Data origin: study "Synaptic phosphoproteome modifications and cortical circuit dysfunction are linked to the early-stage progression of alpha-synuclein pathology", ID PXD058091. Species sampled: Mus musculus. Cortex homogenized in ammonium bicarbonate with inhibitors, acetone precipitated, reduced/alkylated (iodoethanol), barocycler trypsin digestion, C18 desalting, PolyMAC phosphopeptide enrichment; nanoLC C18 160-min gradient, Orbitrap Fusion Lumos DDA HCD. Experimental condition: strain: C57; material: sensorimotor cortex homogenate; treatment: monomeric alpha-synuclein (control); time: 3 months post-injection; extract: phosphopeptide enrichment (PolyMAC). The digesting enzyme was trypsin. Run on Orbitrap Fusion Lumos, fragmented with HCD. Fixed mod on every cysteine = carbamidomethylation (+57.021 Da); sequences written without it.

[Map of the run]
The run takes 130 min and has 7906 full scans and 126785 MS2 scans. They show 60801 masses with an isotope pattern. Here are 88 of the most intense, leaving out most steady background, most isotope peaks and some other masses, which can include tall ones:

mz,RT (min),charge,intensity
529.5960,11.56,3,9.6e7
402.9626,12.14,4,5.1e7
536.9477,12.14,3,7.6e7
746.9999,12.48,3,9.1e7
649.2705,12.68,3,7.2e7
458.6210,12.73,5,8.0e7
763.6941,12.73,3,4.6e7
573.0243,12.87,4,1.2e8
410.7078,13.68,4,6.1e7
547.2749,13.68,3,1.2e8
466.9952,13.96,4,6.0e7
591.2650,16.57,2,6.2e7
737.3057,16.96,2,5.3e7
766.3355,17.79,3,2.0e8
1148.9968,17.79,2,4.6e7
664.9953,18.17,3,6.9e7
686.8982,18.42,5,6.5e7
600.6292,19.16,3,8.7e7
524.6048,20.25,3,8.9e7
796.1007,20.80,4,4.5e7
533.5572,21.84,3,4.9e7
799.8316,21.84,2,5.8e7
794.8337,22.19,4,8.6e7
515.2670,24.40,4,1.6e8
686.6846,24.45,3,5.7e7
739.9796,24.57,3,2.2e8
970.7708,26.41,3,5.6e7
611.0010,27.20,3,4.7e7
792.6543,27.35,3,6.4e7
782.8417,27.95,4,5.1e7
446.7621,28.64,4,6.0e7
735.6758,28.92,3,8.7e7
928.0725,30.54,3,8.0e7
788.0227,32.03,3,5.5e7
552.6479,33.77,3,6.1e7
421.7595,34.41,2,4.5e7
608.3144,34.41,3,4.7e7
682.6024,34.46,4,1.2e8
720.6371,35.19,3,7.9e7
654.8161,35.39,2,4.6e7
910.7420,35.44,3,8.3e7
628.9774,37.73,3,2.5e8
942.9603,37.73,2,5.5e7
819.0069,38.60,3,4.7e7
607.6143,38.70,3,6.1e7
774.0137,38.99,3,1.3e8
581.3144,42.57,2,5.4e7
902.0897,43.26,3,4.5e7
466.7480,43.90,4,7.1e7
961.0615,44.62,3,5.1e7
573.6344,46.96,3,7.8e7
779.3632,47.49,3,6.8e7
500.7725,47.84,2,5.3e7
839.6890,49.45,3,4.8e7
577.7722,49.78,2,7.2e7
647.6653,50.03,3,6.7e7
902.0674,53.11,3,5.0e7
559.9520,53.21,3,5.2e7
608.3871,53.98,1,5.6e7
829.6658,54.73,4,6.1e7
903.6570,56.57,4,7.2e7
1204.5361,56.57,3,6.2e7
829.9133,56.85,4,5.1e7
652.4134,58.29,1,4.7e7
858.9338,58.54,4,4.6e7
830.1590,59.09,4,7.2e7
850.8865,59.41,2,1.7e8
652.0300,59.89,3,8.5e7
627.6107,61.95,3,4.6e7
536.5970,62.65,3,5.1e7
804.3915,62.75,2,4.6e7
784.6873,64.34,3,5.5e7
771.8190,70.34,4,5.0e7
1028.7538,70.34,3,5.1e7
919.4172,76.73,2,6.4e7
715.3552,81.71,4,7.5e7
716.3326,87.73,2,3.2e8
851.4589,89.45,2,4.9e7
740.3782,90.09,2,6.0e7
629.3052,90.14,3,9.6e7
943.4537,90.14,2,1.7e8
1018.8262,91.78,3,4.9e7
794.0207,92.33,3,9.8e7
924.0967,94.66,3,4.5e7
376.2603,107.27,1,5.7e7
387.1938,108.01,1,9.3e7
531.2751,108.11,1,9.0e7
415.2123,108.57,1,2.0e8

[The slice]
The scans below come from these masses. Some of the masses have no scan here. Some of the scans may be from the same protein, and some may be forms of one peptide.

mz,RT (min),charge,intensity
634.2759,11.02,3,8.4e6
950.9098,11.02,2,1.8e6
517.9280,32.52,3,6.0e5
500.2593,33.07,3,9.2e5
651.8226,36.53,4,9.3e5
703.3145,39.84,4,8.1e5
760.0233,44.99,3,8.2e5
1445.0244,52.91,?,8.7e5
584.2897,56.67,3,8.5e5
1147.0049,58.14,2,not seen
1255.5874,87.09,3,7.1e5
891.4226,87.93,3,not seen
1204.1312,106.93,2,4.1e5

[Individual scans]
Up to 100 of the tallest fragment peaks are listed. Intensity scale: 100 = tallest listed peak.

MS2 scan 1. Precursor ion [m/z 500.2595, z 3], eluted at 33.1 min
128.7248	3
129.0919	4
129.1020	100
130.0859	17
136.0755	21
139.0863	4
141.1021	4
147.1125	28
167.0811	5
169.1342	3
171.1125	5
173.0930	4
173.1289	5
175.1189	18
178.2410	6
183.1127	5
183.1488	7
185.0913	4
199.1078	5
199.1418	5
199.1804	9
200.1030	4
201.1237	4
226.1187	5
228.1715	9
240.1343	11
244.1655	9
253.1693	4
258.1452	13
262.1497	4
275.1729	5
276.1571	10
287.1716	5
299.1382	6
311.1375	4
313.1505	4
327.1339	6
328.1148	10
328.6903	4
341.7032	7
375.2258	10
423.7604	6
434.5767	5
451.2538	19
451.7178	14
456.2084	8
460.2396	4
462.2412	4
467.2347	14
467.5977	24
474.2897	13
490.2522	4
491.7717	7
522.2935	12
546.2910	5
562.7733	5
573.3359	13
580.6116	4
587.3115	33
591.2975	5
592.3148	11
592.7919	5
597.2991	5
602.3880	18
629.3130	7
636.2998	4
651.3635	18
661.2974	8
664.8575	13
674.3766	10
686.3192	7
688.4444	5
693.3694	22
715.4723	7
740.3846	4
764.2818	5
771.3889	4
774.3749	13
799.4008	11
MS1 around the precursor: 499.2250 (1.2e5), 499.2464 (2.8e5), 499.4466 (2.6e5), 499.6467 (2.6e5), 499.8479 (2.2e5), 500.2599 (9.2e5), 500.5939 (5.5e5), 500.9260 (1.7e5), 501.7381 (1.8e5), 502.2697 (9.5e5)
Match: VKS(+79.97)EEMIKVVEK (prob. 0.99)
What each peak is:
ion	m/z
y1-18	129.1020
y1-17	130.0859
y1	147.1125
b2	228.1715
y2-18	258.1452
y2	276.1571
b5^2	327.1339
y3	375.2258
y7^2	423.7604
y11^3	467.2347
precursor-98^3	467.5977
y4	474.2897
b9^2	562.7733
y10-98^2	587.3115
y5	602.3880
y10^2	636.2998
y11-98^2	651.3635
b6-98	686.3192
y6	715.4723
b7-98	799.4008

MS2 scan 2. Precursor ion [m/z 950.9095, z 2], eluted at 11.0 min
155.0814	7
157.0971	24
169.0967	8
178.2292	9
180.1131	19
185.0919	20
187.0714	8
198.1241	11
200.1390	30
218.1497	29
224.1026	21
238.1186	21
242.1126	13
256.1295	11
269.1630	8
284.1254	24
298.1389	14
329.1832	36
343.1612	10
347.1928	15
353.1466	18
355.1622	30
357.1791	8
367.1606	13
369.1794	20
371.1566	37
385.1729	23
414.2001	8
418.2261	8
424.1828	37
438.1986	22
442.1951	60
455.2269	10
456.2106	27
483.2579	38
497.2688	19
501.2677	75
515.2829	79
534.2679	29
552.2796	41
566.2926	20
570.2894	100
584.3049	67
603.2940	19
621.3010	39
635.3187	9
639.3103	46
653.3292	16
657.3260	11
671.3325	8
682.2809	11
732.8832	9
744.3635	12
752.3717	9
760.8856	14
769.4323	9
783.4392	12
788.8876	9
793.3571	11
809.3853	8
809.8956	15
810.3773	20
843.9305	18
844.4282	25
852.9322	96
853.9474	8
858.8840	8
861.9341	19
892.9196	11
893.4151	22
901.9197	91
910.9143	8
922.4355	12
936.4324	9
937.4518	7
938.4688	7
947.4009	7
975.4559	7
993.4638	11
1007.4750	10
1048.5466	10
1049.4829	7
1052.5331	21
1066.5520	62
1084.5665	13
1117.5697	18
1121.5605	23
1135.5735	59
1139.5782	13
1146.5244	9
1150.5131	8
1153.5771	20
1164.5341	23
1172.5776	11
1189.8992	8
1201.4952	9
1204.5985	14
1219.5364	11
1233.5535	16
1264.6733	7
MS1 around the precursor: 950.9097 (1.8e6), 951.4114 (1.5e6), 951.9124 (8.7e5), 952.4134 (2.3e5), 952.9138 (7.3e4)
Match: SPGEAKS(+79.97)PGEAKS(+79.97)PAEAK (prob. 0.99)
What each peak is:
ion	m/z
internal PG	155.0814
a2	157.0971
internal PA	169.0967
b2	185.0919
internal GE	187.0714
y2-18	200.1390
y2	218.1497
b3-18	224.1026
b3	242.1126
internal PGE	284.1254
internal PAE	298.1389
y3-18	329.1832
a4	343.1612
y3	347.1928
b4-18	353.1466
internal PGEA	355.1622
internal PAEA	369.1794
b4	371.1566
a5	414.2001
y4	418.2261
b5-18	424.1828
b5	442.1951
internal PGEAK	483.2579
y5-18	497.2688
y5	515.2829
b6-18	552.2796
b6	570.2894
y6-98	584.3049
b7-98	639.3103
y6	682.2809
y8-98	783.4392
y7-17	793.3571
y7	810.3773
precursor-98^2	901.9197
b10-98	922.4355
b11-98	993.4638
y11-98	1066.5520
b12-98	1121.5605
y11-18	1146.5244
y11	1164.5341
b12	1219.5364
y12-98	1233.5535

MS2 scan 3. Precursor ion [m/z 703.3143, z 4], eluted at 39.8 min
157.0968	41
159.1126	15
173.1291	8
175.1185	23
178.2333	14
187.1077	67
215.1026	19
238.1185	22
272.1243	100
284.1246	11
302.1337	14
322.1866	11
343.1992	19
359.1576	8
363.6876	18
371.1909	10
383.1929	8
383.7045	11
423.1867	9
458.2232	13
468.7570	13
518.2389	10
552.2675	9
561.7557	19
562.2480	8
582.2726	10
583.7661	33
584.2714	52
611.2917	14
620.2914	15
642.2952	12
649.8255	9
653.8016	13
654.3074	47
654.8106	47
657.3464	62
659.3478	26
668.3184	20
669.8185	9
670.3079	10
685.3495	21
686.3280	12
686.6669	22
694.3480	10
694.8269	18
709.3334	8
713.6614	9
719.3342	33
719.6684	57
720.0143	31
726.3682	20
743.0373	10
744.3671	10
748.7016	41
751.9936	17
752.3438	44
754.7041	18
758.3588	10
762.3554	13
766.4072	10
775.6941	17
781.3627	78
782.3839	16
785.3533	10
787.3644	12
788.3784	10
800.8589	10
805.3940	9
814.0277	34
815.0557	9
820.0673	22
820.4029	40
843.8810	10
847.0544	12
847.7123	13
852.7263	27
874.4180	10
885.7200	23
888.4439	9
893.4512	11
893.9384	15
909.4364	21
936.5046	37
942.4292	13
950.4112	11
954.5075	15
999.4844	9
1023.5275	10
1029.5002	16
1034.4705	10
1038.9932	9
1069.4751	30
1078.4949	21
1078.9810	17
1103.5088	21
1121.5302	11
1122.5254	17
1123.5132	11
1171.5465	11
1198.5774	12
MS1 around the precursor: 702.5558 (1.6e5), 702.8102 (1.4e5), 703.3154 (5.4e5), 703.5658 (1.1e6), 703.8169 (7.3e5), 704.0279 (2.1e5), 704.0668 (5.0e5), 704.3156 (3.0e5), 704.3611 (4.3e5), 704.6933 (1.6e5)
Match: GVDVSVGSQHEDRKDS(+79.97)PIS(+79.97)PHFTR (prob. 0.98)
What each peak is:
ion	m/z
b2	157.0968
y1	175.1185
b3	272.1243
internal DVS-18	284.1246
internal DVS	302.1337
a4	343.1992
y6-98^2	363.6876
b4	371.1909
b5	458.2232
y8-98^2	468.7570
y5	657.3464
y6-98	726.3682
y18^3	751.9936
y12^2	800.8589
b15^2	805.3940
y20^3	814.0277
y21^3	847.0544
y8-98	936.5046
y15-98^2	942.4292
y8	1034.4705
b11-17	1078.4949
y9-98	1103.5088
y20-98^2	1171.5465

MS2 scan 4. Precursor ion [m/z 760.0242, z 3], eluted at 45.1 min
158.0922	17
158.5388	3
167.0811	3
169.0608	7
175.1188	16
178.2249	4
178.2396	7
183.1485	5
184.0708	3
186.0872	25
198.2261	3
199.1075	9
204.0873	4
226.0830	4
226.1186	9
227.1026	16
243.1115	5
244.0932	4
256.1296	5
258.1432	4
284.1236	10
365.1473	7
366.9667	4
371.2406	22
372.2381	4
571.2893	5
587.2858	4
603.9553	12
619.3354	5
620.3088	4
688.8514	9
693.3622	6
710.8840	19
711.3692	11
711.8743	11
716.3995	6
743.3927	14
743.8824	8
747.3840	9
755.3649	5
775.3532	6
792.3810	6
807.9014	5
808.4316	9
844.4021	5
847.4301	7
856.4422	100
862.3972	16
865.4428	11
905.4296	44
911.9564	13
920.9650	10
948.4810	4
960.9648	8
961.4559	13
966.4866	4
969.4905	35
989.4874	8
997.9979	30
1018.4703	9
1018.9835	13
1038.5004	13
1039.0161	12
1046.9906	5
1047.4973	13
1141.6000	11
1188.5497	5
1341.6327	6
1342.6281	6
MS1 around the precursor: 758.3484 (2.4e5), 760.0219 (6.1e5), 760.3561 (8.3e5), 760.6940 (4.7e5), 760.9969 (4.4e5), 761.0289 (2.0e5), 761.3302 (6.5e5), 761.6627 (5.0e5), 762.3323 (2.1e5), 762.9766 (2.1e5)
Match: NAGPEPETSRPSPLGSYS(+79.97)PVR (prob. 0.75); or NAGPEPETSRPSPLGS(+79.97)YSPVR (prob. 0.20)
The peaks do not settle the modification site.
What each peak is for the leading candidate:
ion	m/z
a2	158.0922
b2-17	169.0608
y1	175.1188
b2	186.0872
internal PE-28	199.1075
b3-17	226.0830
internal AGP	226.1186
internal PE	227.1026
b3	243.1115
internal LGS	258.1432
internal GPE	284.1236
y3	371.2406
y14-98^2	743.3927
y7-98	747.3840
y14^2	792.3810
y16-98^2	856.4422
b17-17^2	862.3972
y16^2	905.4296
y17-98^2	920.9650
y18-98^2	969.4905
y19-98^2	997.9979
y18^2	1018.4703
y19^2	1046.9906
y19^2 iso1	1047.4973
y11-98	1141.6000

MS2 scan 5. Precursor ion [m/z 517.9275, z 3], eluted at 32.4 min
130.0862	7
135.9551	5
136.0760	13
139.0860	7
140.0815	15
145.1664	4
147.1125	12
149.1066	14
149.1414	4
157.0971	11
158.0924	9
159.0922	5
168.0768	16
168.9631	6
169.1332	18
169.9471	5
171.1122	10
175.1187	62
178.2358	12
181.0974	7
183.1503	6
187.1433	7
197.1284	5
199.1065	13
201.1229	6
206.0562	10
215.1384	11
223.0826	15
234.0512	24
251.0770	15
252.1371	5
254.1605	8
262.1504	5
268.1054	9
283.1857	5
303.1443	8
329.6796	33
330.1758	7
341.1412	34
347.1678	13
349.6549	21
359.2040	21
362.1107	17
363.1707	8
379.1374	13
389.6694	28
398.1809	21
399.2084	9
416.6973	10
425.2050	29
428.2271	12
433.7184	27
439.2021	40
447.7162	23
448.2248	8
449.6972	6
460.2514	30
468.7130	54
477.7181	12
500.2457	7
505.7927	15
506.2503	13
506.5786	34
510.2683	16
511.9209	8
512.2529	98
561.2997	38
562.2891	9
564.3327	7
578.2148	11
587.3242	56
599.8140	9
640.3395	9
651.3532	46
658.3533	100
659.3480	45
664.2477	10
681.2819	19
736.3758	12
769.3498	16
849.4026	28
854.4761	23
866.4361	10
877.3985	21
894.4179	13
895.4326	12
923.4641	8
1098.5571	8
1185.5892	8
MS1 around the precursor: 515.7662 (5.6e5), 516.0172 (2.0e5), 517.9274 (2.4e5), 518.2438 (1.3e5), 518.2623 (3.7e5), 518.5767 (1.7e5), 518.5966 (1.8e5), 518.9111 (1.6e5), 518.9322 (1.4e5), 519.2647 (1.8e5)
Match: no confident match

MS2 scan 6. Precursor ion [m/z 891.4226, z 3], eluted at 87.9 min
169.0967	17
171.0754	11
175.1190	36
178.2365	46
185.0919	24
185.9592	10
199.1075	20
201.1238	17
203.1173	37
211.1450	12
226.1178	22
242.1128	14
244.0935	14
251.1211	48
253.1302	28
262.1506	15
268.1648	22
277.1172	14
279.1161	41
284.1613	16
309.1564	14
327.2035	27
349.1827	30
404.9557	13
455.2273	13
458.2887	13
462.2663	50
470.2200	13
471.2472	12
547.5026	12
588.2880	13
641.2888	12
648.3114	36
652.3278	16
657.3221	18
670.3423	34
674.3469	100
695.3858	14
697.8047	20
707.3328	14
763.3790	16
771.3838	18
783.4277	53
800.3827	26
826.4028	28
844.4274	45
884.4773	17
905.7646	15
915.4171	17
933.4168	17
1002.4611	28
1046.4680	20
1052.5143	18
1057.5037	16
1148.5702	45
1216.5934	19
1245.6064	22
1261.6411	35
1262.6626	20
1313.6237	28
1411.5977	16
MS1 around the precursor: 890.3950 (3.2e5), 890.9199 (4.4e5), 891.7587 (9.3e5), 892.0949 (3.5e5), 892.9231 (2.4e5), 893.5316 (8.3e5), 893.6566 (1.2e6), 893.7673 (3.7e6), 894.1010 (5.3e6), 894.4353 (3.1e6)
Match: FMVTPTKIDDIPGLSDTS(+79.97)PDLSSR (prob. 0.85); or FMVTPTKIDDIPGLSDT(+79.97)SPDLSSR (prob. 0.10)
The peaks do not settle the modification site.
What each peak is for the leading candidate:
ion	m/z
y1	175.1190
internal TP	199.1075
internal VT	201.1238
internal IP	211.1450
a2	251.1211
y2	262.1506
internal IPG	268.1648
b2	279.1161
internal PTK	327.2035
y3	349.1827
y4	462.2663
y6-17	657.3221
internal PTKIDD	670.3423
y6	674.3469
y10-98	1046.4680
b10	1148.5702
b11	1261.6411
y13-98	1313.6237
y13	1411.5977

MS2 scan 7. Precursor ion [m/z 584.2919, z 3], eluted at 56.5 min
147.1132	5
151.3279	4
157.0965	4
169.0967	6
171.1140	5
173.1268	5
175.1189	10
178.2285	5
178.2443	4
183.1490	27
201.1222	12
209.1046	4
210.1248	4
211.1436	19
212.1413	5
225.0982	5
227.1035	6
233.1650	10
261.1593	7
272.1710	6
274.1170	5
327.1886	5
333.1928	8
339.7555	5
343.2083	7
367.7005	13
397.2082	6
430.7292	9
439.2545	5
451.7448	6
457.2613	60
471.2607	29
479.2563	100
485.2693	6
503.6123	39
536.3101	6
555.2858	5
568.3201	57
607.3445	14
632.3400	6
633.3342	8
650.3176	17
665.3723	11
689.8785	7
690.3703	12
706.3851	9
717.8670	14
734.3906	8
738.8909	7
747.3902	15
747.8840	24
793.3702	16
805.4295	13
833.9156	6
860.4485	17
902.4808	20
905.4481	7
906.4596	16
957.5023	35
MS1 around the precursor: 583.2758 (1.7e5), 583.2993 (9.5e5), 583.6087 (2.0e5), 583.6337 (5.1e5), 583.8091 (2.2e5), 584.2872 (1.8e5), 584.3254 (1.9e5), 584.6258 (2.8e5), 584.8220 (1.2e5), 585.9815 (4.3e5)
Match: GSPPLLDAPAS(+79.97)PPQAPR (prob. 0.99)
What each peak is:
ion	m/z
y1	175.1189
y2	272.1710
y6^2	333.1928
y3	343.2083
y7-98^2	367.7005
internal LDAP	397.2082
internal PLLD	439.2545
y9-98^2	451.7448
internal PPLLD	536.3101
y5	568.3201
internal PPLLDA	607.3445
y6	665.3723
y14-98^2	706.3851
y7-98	734.3906
y8-98	805.4295
y9-98	902.4808

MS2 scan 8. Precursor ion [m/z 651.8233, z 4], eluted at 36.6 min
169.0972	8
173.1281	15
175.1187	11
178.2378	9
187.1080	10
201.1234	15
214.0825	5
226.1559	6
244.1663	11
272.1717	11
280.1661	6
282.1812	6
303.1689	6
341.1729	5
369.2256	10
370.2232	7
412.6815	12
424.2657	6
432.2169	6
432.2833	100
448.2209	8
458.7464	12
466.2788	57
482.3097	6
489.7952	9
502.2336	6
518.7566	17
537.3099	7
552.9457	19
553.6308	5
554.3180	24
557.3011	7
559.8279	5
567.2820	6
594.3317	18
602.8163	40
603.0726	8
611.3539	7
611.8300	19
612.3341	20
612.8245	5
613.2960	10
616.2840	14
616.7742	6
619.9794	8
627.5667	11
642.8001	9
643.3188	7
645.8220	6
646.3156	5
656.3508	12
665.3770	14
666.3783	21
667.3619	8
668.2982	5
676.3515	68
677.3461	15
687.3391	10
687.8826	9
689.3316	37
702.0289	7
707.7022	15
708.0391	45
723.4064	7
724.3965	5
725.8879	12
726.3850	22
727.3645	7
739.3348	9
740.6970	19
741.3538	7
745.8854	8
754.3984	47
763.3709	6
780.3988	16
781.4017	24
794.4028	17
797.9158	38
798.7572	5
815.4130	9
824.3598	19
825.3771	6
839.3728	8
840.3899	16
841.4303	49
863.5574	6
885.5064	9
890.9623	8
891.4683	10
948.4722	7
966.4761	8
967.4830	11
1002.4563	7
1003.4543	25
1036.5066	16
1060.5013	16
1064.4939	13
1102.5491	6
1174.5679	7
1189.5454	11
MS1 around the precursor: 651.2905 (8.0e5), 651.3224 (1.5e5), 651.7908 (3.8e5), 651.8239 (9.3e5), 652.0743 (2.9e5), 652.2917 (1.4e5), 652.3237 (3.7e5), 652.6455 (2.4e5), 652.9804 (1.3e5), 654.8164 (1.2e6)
Match: LSKS(+79.97)NVDVSSGVEDEDPKRPLPR (prob. 0.90); or LS(+79.97)KSNVDVSSGVEDEDPKRPLPR (prob. 0.10)
The peaks do not settle the modification site.
What each peak is for the leading candidate:
ion	m/z
a2	173.1281
y1	175.1187
b2	201.1234
y2	272.1717
b7^2	412.6815
y7^2	432.2833
y4	482.3097
y8^2	489.7952
y9^2	554.3180
b6-98	611.3539
y10^2	611.8300
y10^2 iso1	612.3341
y11^2	676.3515
y12^2	725.8879
b7-98	726.3850
y13-17^2	745.8854
y13^2	754.3984
y14^2	797.9158
b7	824.3598
y15^2	841.4303
y7	863.5574
y16^2	890.9623
y16^2 iso1	891.4683
y17^2	948.4722

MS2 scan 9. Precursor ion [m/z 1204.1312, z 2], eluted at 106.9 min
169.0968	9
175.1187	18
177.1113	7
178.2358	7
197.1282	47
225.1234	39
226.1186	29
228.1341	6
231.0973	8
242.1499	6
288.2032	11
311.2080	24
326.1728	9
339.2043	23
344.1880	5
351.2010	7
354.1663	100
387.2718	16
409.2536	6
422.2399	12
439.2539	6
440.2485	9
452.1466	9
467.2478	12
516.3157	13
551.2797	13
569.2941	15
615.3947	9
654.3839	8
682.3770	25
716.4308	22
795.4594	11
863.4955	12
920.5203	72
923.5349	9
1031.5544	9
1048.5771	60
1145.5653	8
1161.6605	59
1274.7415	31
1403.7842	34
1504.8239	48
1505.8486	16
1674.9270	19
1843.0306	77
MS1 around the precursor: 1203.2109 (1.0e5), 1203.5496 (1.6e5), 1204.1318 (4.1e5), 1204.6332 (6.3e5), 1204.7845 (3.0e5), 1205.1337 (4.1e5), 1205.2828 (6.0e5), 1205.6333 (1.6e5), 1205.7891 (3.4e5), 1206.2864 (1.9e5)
Match: (+42.01)-S(+79.97)IEIPAGLTELLQGFTVEVLR (prob. 0.99)
What each peak is:
ion	m/z
internal PA	169.0968
y1	175.1187
b2-98	225.1234
internal PAG	226.1186
internal TE	231.0973
internal LQ	242.1499
y2	288.2032
internal IPAG	339.2043
b3-98	354.1663
y3	387.2718
internal PAGLT	440.2485
b3	452.1466
b4-98	467.2478
y4	516.3157
internal PAGLTE	569.2941
y6	716.4308
y7	863.4955
y8	920.5203
y9-17	1031.5544
y9	1048.5771
y10	1161.6605
y11	1274.7415
y12	1403.7842
y13	1504.8239
y15	1674.9270
y17	1843.0306

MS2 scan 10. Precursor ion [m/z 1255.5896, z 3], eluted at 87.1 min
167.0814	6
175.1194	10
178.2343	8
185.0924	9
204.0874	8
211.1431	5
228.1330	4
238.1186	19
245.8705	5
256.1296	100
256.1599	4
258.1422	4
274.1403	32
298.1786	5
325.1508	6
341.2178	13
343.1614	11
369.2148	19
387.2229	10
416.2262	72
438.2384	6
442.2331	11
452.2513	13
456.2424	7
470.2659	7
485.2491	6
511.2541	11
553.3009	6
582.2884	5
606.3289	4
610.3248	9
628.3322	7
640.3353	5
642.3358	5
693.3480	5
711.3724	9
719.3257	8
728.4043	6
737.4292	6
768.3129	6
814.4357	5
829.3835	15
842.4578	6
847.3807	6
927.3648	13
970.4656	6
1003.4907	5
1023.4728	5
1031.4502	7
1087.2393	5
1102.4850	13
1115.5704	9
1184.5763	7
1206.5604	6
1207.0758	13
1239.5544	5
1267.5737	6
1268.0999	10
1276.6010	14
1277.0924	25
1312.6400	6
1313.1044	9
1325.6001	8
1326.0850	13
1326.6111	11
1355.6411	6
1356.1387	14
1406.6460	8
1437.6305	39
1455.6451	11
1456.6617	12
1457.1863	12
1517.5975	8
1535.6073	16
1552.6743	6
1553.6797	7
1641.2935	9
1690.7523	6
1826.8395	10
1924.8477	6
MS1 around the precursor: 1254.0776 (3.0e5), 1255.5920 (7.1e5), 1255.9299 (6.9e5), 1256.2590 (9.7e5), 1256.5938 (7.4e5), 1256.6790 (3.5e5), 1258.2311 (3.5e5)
Match: SSVLPSALTTSAPSSAVSVVSSVDPTHASDTGGES(+79.97)PGSR (prob. 0.85)
What each peak is:
ion	m/z
internal PS-18	167.0814
y1	175.1194
internal PS	185.0924
internal LP	211.1431
b3-18	256.1296
b3	274.1403
internal LPS	298.1786
internal SAPS	343.1614
b4-18	369.2148
b4	387.2229
y4	416.2262
internal PSSAV	442.2331
y5-98	485.2491
b6-18	553.3009
b7	642.3358
y15-98^2	719.3257
b8-18	737.4292
y15^2	768.3129
y9-98	829.3835
y9	927.3648
y11-98	1031.4502
y12-98	1102.4850
y25-98^2	1184.5763
y13-98	1239.5544
y27-98^2	1276.6010
y27-98^2 iso1	1277.0924
y27^2	1325.6001
y29-98^2	1355.6411
y29-98^2 iso1	1356.1387
y15-98	1437.6305
y31-98^2	1456.6617
y15-18	1517.5975
y15	1535.6073
y16-98	1552.6743
y32-17^2	1553.6797
y20-98	1924.8477

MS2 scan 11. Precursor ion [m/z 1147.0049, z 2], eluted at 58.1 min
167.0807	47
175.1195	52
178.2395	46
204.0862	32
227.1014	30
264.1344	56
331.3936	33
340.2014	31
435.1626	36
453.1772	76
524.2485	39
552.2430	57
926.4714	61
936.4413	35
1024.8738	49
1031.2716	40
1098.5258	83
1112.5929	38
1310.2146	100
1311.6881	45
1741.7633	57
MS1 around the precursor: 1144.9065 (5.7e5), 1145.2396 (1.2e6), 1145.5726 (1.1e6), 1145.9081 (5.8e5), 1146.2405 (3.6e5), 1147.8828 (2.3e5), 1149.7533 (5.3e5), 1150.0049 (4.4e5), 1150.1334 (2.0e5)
Match: EGEHVIDQGDDGDNFYVIDR (prob. 0.90)
What each peak is:
ion	m/z
y1	175.1195
b4-18	435.1626
b4	453.1772
a5	524.2485
b5	552.2430
y7	926.4714
y9	1098.5258
y15	1741.7633

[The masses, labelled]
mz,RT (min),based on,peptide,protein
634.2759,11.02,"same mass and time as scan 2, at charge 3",SPGEAKS(+79.97)PGEAKS(+79.97)PAEAK,Nefh
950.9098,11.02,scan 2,SPGEAKS(+79.97)PGEAKS(+79.97)PAEAK,Nefh
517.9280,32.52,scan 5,unassigned,-
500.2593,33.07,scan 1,VKS(+79.97)EEMIKVVEK,Nefh
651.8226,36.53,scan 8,LSKS(+79.97)NVDVSSGVEDEDPKRPLPR (site uncertain),Pitpnm3
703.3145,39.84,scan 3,GVDVSVGSQHEDRKDS(+79.97)PIS(+79.97)PHFTR,Lrba
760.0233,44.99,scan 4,NAGPEPETSRPSPLGSYS(+79.97)PVR (site uncertain),Rusc2
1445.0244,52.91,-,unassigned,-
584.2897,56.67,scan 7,GSPPLLDAPAS(+79.97)PPQAPR,Pitpnm3
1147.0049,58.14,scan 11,EGEHVIDQGDDGDNFYVIDR,Prkar2b
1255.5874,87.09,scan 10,SSVLPSALTTSAPSSAVSVVSSVDPTHASDTGGES(+79.97)PGSR,Lrba
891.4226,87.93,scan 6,FMVTPTKIDDIPGLSDTS(+79.97)PDLSSR (site uncertain),Slc12a6
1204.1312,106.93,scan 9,(+42.01)-S(+79.97)IEIPAGLTELLQGFTVEVLR,Prkar2b

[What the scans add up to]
- Scans 1 and 2: 2 peptides of Neurofilament heavy polypeptide (Nefh, P19246). These scans cover residues 436-447 and 523-540 of its 1090 residues.
- Scans 3 and 10: 2 peptides of Lipopolysaccharide-responsive and beige-like anchor protein (Lrba, Q9ESE1). These scans cover residues 964-987 and 1736-1774 of its 2856 residues.
- Scans 7 and 8: 2 peptides of Membrane-associated phosphatidylinositol transfer protein 3 (Pitpnm3, Q3UHE1). These scans cover residues 318-340 and 494-510 of its 974 residues.
- Scans 9 and 11: 2 peptides of cAMP-dependent protein kinase type II-beta regulatory subunit (Prkar2b, P31324). These scans cover residues 2-22 and 175-194 of its 416 residues.